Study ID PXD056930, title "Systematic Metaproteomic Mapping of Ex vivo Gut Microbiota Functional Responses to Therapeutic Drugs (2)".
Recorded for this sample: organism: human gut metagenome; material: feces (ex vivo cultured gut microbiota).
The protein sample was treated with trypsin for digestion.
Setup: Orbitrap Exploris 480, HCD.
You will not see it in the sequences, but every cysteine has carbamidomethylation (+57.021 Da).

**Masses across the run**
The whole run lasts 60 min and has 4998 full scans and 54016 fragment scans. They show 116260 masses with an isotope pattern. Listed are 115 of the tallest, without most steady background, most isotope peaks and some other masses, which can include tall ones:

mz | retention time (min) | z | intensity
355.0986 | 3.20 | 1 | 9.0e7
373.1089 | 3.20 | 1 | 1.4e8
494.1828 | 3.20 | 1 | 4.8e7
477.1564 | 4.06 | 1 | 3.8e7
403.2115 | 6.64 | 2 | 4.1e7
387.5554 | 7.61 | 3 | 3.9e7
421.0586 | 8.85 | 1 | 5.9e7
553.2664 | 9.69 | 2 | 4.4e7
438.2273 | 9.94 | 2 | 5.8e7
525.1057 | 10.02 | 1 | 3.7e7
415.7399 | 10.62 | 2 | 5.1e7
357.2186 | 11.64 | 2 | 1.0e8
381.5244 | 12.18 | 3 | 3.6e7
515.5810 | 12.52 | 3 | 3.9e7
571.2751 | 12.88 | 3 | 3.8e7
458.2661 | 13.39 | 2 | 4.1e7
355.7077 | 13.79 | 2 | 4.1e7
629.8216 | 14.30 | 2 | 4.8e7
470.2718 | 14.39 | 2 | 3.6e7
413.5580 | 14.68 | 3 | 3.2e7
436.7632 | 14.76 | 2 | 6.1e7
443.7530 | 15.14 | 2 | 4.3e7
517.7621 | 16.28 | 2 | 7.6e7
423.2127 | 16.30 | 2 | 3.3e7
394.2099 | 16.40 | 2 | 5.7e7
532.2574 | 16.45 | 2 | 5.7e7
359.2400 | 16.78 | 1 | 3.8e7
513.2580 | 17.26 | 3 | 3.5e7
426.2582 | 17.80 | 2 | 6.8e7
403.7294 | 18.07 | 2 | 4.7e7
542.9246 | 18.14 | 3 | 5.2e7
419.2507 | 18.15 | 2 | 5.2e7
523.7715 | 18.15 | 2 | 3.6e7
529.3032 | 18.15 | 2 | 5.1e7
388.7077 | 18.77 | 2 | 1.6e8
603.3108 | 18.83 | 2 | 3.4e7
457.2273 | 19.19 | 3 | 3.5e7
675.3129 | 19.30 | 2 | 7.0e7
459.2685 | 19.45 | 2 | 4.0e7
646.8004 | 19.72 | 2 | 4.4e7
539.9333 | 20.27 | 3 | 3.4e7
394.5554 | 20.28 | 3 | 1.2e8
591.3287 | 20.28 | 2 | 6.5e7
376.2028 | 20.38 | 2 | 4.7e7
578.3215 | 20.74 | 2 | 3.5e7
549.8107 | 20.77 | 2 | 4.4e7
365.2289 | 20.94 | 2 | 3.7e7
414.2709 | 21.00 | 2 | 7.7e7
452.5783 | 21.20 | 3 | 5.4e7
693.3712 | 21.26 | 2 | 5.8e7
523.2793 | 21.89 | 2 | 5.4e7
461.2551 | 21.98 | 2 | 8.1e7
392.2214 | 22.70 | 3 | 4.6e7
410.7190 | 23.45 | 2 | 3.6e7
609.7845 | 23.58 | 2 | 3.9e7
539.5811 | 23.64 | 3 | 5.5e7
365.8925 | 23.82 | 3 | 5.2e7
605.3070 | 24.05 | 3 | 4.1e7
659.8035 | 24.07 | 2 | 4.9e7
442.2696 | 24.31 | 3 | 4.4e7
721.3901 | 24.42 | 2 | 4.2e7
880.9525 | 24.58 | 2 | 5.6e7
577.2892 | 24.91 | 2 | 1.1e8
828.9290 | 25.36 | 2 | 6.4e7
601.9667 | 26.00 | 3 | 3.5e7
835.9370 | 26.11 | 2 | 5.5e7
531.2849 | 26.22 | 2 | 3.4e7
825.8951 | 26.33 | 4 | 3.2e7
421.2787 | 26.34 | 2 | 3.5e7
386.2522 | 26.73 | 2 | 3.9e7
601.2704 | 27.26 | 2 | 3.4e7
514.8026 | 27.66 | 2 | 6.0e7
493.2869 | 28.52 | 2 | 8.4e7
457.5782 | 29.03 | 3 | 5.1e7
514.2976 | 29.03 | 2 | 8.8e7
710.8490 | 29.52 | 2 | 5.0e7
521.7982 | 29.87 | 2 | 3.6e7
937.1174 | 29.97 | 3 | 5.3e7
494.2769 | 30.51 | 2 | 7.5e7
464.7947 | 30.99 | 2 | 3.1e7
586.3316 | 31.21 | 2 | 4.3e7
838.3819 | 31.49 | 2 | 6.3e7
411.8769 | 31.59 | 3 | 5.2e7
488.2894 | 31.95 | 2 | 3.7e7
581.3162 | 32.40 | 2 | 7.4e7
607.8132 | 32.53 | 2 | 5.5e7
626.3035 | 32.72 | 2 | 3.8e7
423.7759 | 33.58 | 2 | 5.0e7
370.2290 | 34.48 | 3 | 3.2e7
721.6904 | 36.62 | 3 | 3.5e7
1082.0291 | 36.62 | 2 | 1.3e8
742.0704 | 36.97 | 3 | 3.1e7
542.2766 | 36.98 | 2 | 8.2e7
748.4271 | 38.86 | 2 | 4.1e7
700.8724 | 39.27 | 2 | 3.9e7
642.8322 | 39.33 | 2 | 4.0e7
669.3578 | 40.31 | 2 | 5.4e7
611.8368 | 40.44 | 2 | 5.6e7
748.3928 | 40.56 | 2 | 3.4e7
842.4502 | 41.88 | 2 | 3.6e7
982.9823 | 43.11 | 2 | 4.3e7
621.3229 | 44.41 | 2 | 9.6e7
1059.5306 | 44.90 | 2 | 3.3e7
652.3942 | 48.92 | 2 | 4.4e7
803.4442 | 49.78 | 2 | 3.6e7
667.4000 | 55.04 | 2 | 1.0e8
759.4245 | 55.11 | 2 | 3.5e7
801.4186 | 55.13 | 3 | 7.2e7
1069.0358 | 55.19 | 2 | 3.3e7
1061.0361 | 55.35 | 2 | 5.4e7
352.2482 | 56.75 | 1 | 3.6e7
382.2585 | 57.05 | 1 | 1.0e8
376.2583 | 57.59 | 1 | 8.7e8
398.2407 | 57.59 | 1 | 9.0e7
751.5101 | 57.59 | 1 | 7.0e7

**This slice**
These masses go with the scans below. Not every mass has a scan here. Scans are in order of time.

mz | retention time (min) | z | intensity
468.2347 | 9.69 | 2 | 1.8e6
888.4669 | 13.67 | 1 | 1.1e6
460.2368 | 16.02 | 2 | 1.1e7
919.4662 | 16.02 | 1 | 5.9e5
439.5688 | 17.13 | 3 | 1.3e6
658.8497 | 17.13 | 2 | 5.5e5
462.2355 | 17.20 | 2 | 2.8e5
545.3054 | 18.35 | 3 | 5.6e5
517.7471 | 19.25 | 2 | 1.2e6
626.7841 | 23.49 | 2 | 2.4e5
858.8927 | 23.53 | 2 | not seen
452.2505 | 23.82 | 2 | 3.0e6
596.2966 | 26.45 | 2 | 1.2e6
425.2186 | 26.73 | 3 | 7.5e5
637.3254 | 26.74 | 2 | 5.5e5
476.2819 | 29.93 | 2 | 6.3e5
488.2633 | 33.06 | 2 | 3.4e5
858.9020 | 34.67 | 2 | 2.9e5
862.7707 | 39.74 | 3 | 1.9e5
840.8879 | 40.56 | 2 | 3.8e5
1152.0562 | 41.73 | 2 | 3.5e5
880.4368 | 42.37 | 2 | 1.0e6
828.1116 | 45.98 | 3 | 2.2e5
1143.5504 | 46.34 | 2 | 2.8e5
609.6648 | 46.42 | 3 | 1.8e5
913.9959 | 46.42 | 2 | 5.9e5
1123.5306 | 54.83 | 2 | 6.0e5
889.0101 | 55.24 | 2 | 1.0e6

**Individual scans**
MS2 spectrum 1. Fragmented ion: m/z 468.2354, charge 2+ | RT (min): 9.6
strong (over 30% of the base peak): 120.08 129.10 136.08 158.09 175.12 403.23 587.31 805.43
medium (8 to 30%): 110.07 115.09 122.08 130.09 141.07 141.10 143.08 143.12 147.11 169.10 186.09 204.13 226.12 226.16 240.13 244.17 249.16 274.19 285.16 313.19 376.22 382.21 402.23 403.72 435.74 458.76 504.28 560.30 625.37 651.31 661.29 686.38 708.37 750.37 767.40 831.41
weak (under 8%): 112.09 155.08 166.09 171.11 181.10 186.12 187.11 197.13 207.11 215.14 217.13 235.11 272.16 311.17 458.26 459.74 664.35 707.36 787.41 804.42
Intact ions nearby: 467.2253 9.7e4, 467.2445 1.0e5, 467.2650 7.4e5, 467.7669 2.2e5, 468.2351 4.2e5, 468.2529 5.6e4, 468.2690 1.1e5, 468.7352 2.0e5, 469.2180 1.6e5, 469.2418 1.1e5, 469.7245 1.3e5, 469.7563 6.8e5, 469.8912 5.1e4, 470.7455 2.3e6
Best candidate: NAVM(+15.99)TEVR (confidence 99%)
Ions assigned: 112.09 Imm-R-NH3 | 158.09 a2 | 175.12 y1 | 186.09 b2 | 274.19 y2 | 285.16 b3 | 403.23 y3 | 504.28 y4 | 587.31 y5-CH4SO | 651.31 y5 | 686.38 y6-CH4SO | 750.37 y6

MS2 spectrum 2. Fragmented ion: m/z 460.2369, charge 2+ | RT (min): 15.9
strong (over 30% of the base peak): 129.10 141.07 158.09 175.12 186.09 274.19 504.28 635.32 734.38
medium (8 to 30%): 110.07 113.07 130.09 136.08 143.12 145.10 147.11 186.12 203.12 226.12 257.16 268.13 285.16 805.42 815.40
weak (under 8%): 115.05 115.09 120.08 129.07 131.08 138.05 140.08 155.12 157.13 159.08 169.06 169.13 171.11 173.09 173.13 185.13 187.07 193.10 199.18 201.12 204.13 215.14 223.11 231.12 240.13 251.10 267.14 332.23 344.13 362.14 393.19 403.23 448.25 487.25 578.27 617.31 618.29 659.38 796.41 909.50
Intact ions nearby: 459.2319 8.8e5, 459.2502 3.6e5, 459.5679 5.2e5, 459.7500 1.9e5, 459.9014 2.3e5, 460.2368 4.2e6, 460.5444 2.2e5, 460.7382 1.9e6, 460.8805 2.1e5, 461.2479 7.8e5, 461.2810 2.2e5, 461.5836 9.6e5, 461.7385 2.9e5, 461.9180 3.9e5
Compared with scan 1, this peptide measures about 16.00 Da lighter. The peaks in common include that scan's b2, b3, y1, y2, y3 and y4. Shifted by that mass: that scan's y5 to 635.32, y6 to 734.38.
Best candidate: NAVMTEVR (confidence 99%)
Ions assigned: 143.12 internal AV-CO | 158.09 a2 | 169.06 b2-NH3 | 171.11 internal AV | 175.12 y1 | 186.09 b2 | 203.12 internal VM-CO | 231.12 internal VM | 257.16 a3 | 267.14 b3-H2O | 268.13 b3-NH3 | 274.19 y2 | 285.16 b3 | 344.13 internal MTE-H2O | 362.14 internal MTE | 403.23 y3 | 487.25 y4-NH3 | 504.28 y4 | 617.31 y5-H2O | 618.29 y5-NH3 | 635.32 y5 | 734.38 y6 | 805.42 y7

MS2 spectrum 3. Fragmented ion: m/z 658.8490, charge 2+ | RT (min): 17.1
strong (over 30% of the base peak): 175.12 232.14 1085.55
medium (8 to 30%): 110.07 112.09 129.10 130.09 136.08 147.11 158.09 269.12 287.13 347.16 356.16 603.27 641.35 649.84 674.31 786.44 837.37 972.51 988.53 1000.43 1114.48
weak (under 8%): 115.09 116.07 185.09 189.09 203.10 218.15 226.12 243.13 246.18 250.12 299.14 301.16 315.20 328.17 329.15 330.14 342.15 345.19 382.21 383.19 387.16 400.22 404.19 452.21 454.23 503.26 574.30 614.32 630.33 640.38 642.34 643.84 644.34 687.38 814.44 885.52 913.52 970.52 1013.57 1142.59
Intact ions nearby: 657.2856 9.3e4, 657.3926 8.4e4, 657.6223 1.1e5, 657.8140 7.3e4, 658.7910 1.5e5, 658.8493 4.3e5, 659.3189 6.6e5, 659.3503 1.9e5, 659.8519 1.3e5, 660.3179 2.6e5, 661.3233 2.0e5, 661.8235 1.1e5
Best candidate: STRGEVLAVGN(+0.98)GR (confidence 99%)
Ions assigned: 112.09 Imm-R-NH3 | 158.09 y1-NH3 | 175.12 y1 | 189.09 b2 | 232.14 y2 | 328.17 b3-NH3 | 330.14 y3-NH3 | 345.19 b3 | 347.16 y3 | 387.16 y4-NH3 | 404.19 y4 | 503.26 y5 | 574.30 y6 | 630.33 b6 | 649.84 precursor-H2O^2+ | 687.38 y7 | 786.44 y8 | 814.44 b8 | 913.52 b9 | 970.52 b10 | 972.51 y10 | 1085.55 b11 | 1142.59 b12

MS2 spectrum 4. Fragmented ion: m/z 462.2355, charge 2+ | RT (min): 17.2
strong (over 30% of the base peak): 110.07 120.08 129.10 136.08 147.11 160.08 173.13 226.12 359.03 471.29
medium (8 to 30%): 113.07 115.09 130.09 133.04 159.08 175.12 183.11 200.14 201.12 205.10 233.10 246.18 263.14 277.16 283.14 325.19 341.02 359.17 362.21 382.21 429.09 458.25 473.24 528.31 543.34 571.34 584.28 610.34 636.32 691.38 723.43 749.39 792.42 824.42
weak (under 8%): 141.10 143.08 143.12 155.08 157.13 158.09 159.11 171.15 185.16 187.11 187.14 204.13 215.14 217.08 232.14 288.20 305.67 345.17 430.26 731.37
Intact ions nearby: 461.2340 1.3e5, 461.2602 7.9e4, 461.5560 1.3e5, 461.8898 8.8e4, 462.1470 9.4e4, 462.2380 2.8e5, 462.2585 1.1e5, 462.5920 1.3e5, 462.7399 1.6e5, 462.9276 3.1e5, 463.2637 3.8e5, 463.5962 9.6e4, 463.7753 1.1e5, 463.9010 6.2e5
Best candidate: MTGYPQVK (confidence 80%)
Ions assigned: 129.10 y1-H2O | 130.09 y1-NH3 | 136.08 Imm-Y | 147.11 y1 | 205.10 a2 | 233.10 b2 | 246.18 y2 | 325.19 internal PQV | 471.29 y4 | 691.38 y6 | 792.42 y7
Another precursor seems to contribute: RGMILCKPGQVK, charge 3, m/z 462.93; its peaks: 345.17 b3 | 458.25 b4 | 528.31 y5 | 571.34 b5 | 731.37 b6

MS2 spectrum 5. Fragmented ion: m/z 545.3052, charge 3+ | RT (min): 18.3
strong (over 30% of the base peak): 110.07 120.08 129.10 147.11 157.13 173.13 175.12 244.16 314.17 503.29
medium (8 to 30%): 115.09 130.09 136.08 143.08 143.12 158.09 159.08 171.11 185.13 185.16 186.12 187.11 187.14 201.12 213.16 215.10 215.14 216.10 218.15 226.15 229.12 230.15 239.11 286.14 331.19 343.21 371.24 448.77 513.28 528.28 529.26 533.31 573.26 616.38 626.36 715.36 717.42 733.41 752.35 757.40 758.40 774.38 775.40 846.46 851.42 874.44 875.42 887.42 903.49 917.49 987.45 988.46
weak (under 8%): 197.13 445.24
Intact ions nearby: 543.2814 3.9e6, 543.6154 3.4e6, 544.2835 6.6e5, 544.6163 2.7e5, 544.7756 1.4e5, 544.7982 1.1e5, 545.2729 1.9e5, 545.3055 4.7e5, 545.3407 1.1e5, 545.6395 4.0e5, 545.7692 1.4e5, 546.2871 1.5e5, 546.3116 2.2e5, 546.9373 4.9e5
Best candidate: FTRKPTGETLSIQR (confidence 90%)
Ions assigned: 120.08 Imm-F | 158.09 y1-NH3 | 175.12 y1 | 503.29 y4 | 616.38 y5 | 717.42 y6 | 846.46 y7 | 903.49 y8 | 917.49 b8

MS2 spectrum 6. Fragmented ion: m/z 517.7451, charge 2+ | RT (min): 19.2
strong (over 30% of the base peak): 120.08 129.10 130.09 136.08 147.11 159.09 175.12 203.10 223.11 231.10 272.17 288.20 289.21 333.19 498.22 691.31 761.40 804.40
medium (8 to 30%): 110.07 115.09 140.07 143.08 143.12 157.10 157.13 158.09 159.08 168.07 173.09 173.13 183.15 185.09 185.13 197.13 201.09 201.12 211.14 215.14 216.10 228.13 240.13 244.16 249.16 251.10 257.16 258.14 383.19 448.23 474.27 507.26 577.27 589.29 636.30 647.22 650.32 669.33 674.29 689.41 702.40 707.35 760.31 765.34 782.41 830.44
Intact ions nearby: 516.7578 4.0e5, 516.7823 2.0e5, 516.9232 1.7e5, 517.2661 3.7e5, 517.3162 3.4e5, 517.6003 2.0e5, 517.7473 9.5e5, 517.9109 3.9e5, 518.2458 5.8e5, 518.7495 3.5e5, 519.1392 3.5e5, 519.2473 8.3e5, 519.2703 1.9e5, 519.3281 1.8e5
Best candidate: TEINELCR (confidence 80%)
Ions assigned: 158.09 y1-NH3 | 175.12 y1 | 203.10 a2 | 231.10 b2 | 448.23 y3 | 577.27 y4 | 674.29 y5-NH3 | 691.31 y5 | 804.40 y6

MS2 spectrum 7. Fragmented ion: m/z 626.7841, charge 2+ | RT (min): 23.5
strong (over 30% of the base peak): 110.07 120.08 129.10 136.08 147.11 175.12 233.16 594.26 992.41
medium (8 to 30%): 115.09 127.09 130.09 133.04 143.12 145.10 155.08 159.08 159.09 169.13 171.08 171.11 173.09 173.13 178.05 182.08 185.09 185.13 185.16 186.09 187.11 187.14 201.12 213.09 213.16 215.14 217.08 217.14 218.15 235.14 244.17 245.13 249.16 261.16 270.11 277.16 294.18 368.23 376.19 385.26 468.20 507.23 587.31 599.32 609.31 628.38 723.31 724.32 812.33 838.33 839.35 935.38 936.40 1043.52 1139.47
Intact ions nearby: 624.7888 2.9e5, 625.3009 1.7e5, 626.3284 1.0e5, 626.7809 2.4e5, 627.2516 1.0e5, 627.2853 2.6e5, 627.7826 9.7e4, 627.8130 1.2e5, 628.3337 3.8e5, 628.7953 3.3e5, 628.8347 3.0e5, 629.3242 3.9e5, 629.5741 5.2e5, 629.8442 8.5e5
Best candidate: IFGPDESMSNR (confidence 99%)
Ions assigned: 120.08 Imm-F | 175.12 y1 | 233.16 a2 | 261.16 b2 | 270.11 internal GPD | 376.19 y3 | 468.20 y8^2+ | 507.23 y4 | 594.26 y5 | 723.31 y6 | 838.33 y7 | 935.38 y8 | 992.41 y9 | 1139.47 y10

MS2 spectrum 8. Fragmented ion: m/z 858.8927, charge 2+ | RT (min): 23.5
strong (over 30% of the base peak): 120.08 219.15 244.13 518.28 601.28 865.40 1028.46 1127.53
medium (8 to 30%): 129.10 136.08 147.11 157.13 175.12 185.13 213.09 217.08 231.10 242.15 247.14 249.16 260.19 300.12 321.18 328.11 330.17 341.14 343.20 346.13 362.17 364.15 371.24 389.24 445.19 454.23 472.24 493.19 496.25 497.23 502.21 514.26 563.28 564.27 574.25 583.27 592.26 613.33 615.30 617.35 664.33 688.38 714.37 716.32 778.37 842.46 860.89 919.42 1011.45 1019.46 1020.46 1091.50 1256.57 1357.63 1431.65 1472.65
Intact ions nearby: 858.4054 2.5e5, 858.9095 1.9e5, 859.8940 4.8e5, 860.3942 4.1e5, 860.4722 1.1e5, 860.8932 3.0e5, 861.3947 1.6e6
Best candidate: no peptide assigned

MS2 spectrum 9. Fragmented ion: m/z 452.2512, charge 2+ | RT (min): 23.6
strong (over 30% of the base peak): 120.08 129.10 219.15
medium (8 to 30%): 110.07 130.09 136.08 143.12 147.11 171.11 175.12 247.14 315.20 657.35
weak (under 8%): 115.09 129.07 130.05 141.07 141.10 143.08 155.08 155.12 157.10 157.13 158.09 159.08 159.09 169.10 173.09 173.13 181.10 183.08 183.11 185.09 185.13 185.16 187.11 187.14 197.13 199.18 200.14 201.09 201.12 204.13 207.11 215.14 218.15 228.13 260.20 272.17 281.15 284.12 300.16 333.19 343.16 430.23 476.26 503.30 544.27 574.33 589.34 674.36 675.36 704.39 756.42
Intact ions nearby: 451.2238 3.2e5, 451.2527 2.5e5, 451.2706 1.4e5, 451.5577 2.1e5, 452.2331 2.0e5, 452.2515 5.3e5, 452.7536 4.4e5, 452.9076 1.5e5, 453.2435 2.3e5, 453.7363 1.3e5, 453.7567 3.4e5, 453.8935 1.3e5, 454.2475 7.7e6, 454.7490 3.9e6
Best candidate: FVLNDPAK (confidence 99%)
Ions assigned: 120.08 Imm-F | 129.10 y1-H2O | 130.09 y1-NH3 | 141.10 internal PA-CO | 147.11 y1 | 169.10 internal PA | 200.14 y2-H2O | 201.12 y2-NH3 | 218.15 y2 | 219.15 a2 | 228.13 internal LN | 247.14 b2 | 284.12 internal DPA | 315.20 y3 | 343.16 internal LND | 430.23 y4 | 544.27 y5 | 657.35 y6 | 756.42 y7

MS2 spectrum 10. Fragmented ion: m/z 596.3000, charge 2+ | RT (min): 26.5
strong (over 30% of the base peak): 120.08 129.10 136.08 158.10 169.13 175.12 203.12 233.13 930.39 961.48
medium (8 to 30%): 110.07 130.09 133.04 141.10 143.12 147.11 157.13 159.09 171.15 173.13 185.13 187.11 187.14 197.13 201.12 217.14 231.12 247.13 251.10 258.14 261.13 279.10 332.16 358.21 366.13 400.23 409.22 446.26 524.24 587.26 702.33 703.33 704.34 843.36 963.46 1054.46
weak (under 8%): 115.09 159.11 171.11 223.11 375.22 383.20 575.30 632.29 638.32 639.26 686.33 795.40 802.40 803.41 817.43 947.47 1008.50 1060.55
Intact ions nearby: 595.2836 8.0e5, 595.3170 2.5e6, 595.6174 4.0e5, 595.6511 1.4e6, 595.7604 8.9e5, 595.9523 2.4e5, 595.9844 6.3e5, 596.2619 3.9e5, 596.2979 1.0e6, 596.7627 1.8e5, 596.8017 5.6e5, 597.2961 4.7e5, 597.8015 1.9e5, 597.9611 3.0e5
Best candidate: MVGSIEEAVEK (confidence 99%)
Ions assigned: 129.10 y1-H2O | 130.09 y1-NH3 | 147.11 y1 | 203.12 a2 | 231.12 b2 | 258.14 y2-H2O | 375.22 y3 | 409.22 y7^2+ | 446.26 y4 | 575.30 y5 | 686.33 y6-H2O | 704.34 y6 | 817.43 y7 | 961.48 y9 | 1060.55 y10

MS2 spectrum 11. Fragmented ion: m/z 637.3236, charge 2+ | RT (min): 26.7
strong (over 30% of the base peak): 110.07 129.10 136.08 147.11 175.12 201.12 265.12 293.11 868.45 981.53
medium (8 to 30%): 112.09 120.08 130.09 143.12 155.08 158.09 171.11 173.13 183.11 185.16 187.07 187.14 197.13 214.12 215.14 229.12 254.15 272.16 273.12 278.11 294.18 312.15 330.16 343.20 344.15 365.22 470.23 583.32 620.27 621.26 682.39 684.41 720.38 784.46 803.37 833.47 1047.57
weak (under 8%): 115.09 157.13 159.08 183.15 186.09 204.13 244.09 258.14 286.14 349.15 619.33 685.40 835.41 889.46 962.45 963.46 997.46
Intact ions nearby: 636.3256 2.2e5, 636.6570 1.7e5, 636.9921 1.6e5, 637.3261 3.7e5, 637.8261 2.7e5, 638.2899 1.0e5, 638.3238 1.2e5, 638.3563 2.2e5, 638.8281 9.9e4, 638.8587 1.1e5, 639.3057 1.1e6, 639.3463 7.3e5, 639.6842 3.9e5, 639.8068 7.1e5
Best candidate: YEIGEVIGHEK (confidence 99%)
Ions assigned: 110.07 Imm-H | 129.10 y1-H2O | 130.09 y1-NH3 | 136.08 Imm-Y | 147.11 y1 | 258.14 y2-H2O | 265.12 a2 | 286.14 internal GEV | 293.11 b2 | 470.23 y4 | 583.32 y5 | 682.39 y6 | 868.45 y8 | 981.53 y9

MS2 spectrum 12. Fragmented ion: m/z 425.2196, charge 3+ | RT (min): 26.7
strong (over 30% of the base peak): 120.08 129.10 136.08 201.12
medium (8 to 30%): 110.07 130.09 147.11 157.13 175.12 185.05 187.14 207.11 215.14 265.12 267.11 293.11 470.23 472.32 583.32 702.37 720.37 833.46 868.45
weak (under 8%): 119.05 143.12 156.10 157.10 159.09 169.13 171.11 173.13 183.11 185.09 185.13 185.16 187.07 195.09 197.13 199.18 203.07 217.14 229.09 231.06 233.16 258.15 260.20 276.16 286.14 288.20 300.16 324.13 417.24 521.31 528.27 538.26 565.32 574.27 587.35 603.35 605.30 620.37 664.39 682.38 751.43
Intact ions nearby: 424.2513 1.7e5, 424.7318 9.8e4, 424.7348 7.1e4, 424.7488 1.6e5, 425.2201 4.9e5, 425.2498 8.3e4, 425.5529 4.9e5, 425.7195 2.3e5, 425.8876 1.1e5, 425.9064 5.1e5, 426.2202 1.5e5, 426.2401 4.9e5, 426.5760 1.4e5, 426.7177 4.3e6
Same neutral mass as scan 11, in a different charge state and at about the same time. Recurring here: that scan's b2, y1, y4, y5, y6 and y8.
Best candidate: YEIGEVIGHEK (confidence 99%)
Ions assigned: 110.07 Imm-H | 129.10 y1-H2O | 130.09 y1-NH3 | 136.08 Imm-Y | 147.11 y1 | 207.11 y3^2+ | 258.15 y2-H2O | 265.12 a2 | 276.16 y2 | 286.14 internal GEV | 293.11 b2 | 300.16 internal EIG | 324.13 internal GHE | 470.23 y4 | 583.32 y5 | 682.38 y6 | 868.45 y8

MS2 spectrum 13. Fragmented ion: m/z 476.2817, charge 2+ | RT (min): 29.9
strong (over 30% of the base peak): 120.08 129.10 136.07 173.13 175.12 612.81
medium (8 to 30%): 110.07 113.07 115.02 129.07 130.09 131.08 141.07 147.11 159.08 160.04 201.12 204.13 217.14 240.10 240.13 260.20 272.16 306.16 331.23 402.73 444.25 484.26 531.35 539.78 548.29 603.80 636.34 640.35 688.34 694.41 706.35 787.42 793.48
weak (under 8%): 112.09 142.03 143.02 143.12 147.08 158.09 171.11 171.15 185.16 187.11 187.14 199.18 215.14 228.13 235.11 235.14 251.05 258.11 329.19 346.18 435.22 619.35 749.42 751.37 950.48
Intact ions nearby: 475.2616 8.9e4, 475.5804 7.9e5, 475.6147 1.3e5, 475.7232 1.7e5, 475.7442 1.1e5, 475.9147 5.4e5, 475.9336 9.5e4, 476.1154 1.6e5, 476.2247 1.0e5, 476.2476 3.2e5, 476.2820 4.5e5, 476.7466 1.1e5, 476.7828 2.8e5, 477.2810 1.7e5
Best candidate: GTVYSLALK (confidence 95%)
Ions assigned: 129.10 y1-H2O | 130.09 y1-NH3 | 131.08 a2 | 136.07 Imm-Y | 141.07 b2-H2O | 147.11 y1 | 159.08 b2 | 240.13 b3-H2O | 260.20 y2 | 272.16 internal SLA | 331.23 y3 | 435.22 internal YSLA | 531.35 y5 | 694.41 y6 | 793.48 y7

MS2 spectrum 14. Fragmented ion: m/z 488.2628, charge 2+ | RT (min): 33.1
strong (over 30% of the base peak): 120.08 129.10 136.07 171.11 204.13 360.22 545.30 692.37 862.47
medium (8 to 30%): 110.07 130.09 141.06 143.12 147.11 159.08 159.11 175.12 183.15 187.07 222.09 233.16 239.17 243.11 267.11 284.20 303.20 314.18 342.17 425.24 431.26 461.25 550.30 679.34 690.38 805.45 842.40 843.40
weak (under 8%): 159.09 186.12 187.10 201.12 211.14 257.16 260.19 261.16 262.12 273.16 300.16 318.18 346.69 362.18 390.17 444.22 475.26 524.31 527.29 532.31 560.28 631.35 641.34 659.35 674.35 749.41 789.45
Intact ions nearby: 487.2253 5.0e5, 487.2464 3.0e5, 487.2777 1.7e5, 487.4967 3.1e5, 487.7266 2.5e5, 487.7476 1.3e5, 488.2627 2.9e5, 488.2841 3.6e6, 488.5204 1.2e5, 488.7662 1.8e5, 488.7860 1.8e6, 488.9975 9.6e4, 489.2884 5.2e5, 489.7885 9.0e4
Best candidate: GEVGLEMLK (confidence 65%)
Ions assigned: 129.10 y1-H2O | 130.09 y1-NH3 | 147.11 y1 | 159.08 a2 | 187.07 b2 | 260.19 y2 | 690.38 y6 | 789.45 y7

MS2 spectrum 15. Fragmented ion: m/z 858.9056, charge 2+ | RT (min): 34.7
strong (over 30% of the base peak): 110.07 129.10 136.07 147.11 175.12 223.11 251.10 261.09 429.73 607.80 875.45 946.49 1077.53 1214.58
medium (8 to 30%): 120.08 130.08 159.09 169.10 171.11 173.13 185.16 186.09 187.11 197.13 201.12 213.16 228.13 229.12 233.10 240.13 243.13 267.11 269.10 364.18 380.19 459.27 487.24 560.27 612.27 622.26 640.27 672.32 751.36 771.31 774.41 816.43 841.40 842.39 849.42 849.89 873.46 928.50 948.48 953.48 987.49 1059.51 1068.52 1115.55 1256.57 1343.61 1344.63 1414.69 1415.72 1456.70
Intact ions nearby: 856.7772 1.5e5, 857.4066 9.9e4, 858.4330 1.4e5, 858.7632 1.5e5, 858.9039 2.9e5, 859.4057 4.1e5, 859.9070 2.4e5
Best candidate: no peptide assigned

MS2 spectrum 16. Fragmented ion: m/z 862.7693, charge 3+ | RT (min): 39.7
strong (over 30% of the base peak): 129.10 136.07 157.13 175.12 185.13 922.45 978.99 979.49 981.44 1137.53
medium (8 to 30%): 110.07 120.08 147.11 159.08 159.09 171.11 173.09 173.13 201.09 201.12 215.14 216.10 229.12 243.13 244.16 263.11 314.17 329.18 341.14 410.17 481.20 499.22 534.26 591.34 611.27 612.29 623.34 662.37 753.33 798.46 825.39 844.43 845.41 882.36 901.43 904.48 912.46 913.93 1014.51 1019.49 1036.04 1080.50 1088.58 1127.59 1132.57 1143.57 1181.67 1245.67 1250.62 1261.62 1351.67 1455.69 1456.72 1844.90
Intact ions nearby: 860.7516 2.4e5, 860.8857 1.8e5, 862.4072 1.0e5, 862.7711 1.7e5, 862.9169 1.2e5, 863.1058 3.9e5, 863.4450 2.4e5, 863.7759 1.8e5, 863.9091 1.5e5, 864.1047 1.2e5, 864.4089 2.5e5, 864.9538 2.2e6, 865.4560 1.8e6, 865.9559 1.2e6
Best candidate: EATGSAILPYQGHEIDLEKPFDR (confidence 90%)
Ions assigned: 110.07 Imm-H | 120.08 Imm-F | 136.07 Imm-Y | 173.09 a2 | 175.12 y1 | 201.09 b2 | 216.10 internal GSA | 329.18 internal GSAI | 341.14 b4-H2O | 499.22 b6-H2O | 534.26 y4 | 612.29 b7-H2O | 662.37 y5 | 904.48 y7 | 913.93 y15-NH3^2+ | 922.45 y15^2+ | 978.99 y16^2+ | 979.49 y16^2+ 13C | 1019.49 y8 | 1261.62 y10 | 1455.69 y12
Another precursor seems to contribute: GTDTTIGVVEGMQFDR, charge 2, m/z 863.41; its peaks: 159.08 b2 | 753.33 y6 | 844.43 b9 | 981.44 y8 | 1080.50 y9 | 1137.53 y10

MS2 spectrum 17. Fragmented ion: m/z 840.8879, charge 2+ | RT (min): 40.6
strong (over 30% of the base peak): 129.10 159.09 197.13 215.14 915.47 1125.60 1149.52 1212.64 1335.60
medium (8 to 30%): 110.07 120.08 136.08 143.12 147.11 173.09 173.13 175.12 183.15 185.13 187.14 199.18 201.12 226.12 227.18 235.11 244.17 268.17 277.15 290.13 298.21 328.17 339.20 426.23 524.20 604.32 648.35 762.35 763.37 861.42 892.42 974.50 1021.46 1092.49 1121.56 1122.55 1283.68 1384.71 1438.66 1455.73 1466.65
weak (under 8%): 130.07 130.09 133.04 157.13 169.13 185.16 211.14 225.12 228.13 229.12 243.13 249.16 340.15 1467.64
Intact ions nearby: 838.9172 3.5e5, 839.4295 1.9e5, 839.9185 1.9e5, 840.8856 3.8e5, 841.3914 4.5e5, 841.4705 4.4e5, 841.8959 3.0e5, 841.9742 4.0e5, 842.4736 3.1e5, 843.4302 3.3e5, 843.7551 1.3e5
Best candidate: LTMWGAEEDQTMLR (confidence 99%)
Ions assigned: 159.09 Imm-W | 175.12 y1 | 187.14 a2 | 197.13 b2-H2O | 215.14 b2 | 328.17 b3-H2O | 648.35 y5 | 763.37 y6 | 892.42 y7 | 1021.46 y8 | 1092.49 y9 | 1149.52 y10 | 1335.60 y11

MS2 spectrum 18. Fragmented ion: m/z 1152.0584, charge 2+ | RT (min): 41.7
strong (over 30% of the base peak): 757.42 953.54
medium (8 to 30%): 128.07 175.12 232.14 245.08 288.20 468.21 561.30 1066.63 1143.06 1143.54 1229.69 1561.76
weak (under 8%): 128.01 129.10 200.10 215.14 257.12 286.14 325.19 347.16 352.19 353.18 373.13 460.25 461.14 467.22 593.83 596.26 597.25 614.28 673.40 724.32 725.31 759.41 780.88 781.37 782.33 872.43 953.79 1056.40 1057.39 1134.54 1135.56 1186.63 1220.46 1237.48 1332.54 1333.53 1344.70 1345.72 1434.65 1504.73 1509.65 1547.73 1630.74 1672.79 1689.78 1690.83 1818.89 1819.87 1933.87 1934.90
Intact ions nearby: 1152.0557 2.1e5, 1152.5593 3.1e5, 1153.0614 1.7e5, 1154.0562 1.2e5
Best candidate: QAGLDEQGCDYIPVPVTIDGR (confidence 99%)
Ions assigned: 175.12 y1 | 200.10 b2 | 215.14 internal TI | 232.14 y2 | 245.08 internal DE | 257.12 b3 | 286.14 internal GLD | 347.16 y3 | 352.19 b4-H2O | 353.18 b4-NH3 | 373.13 internal DEQ | 460.25 y4 | 461.14 internal QGCD | 467.22 b5-H2O | 468.21 b5-NH3 | 561.30 y5 | 596.26 b6-H2O | 597.25 b6-NH3 | 614.28 b6 | 724.32 b7-H2O | 725.31 b7-NH3 | 757.42 y7 | 782.33 b8-NH3 | 953.54 y9 | 1056.40 b10-H2O | 1057.39 b10-NH3 | 1066.63 y10 | 1143.06 precursor-H2O^2+ | 1143.54 precursor-NH3^2+ | 1220.46 b11-NH3 | 1229.69 y11 | 1237.48 b11 | 1332.54 b12-H2O | 1333.53 b12-NH3 | 1344.70 y12 | 1504.73 y13 | 1561.76 y14 | 1672.79 y15-NH3 | 1818.89 y16 | 1933.87 y17

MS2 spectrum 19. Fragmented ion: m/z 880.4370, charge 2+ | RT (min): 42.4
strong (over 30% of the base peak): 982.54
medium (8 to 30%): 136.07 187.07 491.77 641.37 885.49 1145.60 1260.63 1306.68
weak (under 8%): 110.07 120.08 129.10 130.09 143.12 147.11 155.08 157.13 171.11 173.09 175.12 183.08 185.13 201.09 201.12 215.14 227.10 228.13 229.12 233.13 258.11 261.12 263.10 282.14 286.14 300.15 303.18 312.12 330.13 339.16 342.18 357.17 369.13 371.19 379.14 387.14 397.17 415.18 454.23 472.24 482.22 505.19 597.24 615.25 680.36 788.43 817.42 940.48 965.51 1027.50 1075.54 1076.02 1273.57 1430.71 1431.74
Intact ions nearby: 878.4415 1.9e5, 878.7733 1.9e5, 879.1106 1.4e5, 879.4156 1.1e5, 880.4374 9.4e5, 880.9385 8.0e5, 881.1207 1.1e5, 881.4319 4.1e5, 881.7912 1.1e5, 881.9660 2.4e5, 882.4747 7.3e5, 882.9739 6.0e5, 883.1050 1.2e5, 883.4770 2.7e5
Best candidate: EAEGLDYPPFPGALGAR (confidence 99%)
Ions assigned: 120.08 Imm-F | 136.07 Imm-Y | 143.12 internal GL-CO | 155.08 internal PG | 157.13 internal AL-CO | 171.11 internal GL | 173.09 a2 | 175.12 y1 | 183.08 b2-H2O | 185.13 internal AL | 187.07 internal EG | 201.09 b2 | 201.12 internal LD-CO | 229.12 internal LD | 233.13 internal YP-CO | 258.11 internal AEG | 261.12 internal YP | 282.14 internal EGL-H2O | 286.14 internal GLD | 300.15 internal EGL | 303.18 y3 | 312.12 b3-H2O | 330.13 b3 | 369.13 b4-H2O | 371.19 internal AEGL | 387.14 b4 | 415.18 internal EGLD | 482.22 b5-H2O | 491.77 y10^2+ | 641.37 y7 | 788.43 y8 | 885.49 y9 | 965.51 y10-NH3 | 982.54 y10 | 1145.60 y11 | 1260.63 y12 | 1273.57 b12

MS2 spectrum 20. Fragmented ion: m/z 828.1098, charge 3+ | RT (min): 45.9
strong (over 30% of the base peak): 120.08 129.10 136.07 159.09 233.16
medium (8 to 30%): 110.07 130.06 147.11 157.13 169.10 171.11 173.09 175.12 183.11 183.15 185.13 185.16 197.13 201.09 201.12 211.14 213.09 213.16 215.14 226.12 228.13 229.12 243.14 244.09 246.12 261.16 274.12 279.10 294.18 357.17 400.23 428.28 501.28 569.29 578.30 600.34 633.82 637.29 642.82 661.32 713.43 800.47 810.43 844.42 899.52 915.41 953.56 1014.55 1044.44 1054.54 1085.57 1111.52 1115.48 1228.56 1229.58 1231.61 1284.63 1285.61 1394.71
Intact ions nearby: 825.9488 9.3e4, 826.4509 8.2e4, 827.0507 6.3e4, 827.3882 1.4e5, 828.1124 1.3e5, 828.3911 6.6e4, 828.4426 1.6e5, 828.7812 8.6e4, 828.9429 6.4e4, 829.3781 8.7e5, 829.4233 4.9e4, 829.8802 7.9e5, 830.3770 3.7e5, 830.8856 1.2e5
Best candidate: ALTGRDETPITELADVSIVTPAGR (confidence 99%)
Ions assigned: 157.13 a2 | 175.12 y1 | 185.13 b2 | 226.12 internal PAG | 400.23 y4 | 501.28 y5 | 569.29 b11-H2O^2+ | 578.30 b11^2+ | 600.34 y6 | 633.82 b12-H2O^2+ | 642.82 b12^2+ | 713.43 y7 | 800.47 y8 | 844.42 b8 | 899.52 y9 | 1014.55 y10 | 1054.54 b10 | 1284.63 b12

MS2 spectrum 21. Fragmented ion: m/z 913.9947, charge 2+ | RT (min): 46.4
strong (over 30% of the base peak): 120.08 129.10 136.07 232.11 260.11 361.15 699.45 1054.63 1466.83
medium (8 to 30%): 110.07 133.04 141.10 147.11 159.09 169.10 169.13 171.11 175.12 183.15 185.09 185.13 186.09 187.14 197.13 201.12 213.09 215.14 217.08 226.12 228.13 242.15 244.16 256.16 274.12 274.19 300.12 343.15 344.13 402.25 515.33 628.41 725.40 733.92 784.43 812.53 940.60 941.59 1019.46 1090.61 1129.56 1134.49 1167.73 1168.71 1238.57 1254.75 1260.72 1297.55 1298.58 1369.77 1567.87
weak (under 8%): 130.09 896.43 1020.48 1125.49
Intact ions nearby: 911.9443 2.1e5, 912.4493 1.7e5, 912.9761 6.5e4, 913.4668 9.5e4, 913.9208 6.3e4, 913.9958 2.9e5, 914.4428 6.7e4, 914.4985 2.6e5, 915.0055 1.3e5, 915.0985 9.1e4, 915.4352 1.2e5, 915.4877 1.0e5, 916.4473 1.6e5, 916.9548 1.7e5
Best candidate: CVTPDSLNQIALLQVR (confidence 99%)
Ions assigned: 133.04 a1 | 175.12 y1 | 185.09 internal PD-CO | 185.13 internal IA | 201.12 internal VT | 213.09 internal PD | 228.13 internal LN | 232.11 a2 | 242.15 internal QI | 260.11 b2 | 274.19 y2 | 300.12 internal PDS | 343.15 b3-H2O | 361.15 b3 | 402.25 y3 | 515.33 y4 | 628.41 y5 | 699.45 y6 | 725.40 y13-NH3^2+ | 733.92 y13^2+ | 784.43 y14^2+ | 812.53 y7 | 940.60 y8 | 1054.63 y9 | 1167.73 y10 | 1254.75 y11 | 1369.77 y12 | 1466.83 y13 | 1567.87 y14

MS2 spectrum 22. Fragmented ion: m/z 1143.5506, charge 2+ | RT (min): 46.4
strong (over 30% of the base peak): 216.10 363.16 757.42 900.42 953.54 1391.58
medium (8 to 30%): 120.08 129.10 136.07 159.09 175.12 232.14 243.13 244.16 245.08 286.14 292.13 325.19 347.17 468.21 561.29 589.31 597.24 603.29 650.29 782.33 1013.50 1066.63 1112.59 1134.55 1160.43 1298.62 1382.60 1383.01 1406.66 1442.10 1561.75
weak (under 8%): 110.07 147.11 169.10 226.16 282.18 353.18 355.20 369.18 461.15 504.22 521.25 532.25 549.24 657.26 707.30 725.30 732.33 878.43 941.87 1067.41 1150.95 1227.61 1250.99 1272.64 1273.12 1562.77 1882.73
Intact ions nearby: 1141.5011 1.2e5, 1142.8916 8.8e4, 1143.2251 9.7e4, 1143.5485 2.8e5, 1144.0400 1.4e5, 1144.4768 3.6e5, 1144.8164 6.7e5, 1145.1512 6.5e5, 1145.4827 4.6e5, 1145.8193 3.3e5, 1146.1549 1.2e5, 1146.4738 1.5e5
Against scan 18, this peptide measures about 17.02 Da lighter. Shared peaks include scan 18's y1, y2, y3, y5, y7, y9, y10 and y14.
Best candidate: (-17.03)-QAGLDEQGCDYIPVPVTIDGR (confidence 90%)
Ions assigned: 136.07 Imm-Y | 175.12 y1 | 232.14 y2 | 286.14 internal GLD | 325.19 a4 | 347.17 y3 | 353.18 b4 | 461.15 internal QGCD | 468.21 b5 | 561.29 y5 | 597.24 b6 | 707.30 b7-H2O | 725.30 b7 | 757.42 y7 | 782.33 b8 | 953.54 y9 | 1066.63 y10 | 1561.75 y14

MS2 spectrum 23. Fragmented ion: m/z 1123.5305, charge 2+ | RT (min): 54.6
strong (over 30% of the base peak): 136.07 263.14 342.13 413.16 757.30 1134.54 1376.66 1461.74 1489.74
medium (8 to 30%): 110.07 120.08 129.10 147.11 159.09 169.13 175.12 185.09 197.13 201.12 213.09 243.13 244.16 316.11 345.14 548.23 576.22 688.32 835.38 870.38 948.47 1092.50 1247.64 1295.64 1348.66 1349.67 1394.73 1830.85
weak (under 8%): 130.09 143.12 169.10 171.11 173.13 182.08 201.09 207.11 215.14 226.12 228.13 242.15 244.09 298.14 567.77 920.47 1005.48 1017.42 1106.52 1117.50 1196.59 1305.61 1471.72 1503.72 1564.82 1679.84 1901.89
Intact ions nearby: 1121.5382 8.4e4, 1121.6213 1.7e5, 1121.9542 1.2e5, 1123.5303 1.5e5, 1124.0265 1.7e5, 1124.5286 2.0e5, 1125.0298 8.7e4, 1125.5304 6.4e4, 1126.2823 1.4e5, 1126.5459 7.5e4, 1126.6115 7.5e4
Best candidate: SRIESDFLGELEIPDEAYY (confidence 99%)
Ions assigned: 120.08 Imm-F | 136.07 Imm-Y | 143.12 internal LG-CO | 171.11 internal LG | 182.08 y1 | 185.09 internal PD-CO | 201.09 internal EA | 213.09 internal PD | 215.14 internal IE-CO | 243.13 internal IE | 316.11 internal DEA | 342.13 internal PDE | 345.14 y2 | 413.16 internal PDEA | 567.77 b10^2+ | 576.22 internal PDEAY | 688.32 b6 | 757.30 y6 | 835.38 b7 | 870.38 y7 | 920.47 a8 | 948.47 b8 | 1005.48 b9 | 1117.50 b10-NH3 | 1134.54 b10 | 1247.64 b11 | 1348.66 a12 | 1349.67 a12 13C | 1376.66 b12 | 1461.74 a13 | 1471.72 b13-H2O | 1489.74 b13 | 1830.85 b16 | 1901.89 b17

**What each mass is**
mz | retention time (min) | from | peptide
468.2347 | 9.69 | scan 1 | NAVM(+15.99)TEVR
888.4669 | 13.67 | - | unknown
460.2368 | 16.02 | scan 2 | NAVMTEVR
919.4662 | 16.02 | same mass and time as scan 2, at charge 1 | NAVMTEVR
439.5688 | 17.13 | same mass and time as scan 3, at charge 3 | STRGEVLAVGN(+0.98)GR
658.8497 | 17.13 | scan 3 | STRGEVLAVGN(+0.98)GR
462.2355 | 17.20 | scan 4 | MTGYPQVK (uncertain)
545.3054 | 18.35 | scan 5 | FTRKPTGETLSIQR
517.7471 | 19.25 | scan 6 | TEINELCR (uncertain)
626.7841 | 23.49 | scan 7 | IFGPDESMSNR
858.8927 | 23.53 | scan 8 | unknown
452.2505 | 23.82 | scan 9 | FVLNDPAK
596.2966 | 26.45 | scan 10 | MVGSIEEAVEK
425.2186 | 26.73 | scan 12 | YEIGEVIGHEK
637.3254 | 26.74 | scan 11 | YEIGEVIGHEK
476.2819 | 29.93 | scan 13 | GTVYSLALK
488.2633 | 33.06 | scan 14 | GEVGLEMLK (uncertain)
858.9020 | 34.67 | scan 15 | unknown
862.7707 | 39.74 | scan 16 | EATGSAILPYQGHEIDLEKPFDR
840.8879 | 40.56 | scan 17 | LTMWGAEEDQTMLR
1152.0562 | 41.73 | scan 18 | QAGLDEQGCDYIPVPVTIDGR
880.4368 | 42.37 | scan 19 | EAEGLDYPPFPGALGAR
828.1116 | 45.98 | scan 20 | ALTGRDETPITELADVSIVTPAGR
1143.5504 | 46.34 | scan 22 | (-17.03)-QAGLDEQGCDYIPVPVTIDGR
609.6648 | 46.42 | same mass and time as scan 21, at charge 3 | CVTPDSLNQIALLQVR
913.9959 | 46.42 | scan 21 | CVTPDSLNQIALLQVR
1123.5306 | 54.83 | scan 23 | SRIESDFLGELEIPDEAYY
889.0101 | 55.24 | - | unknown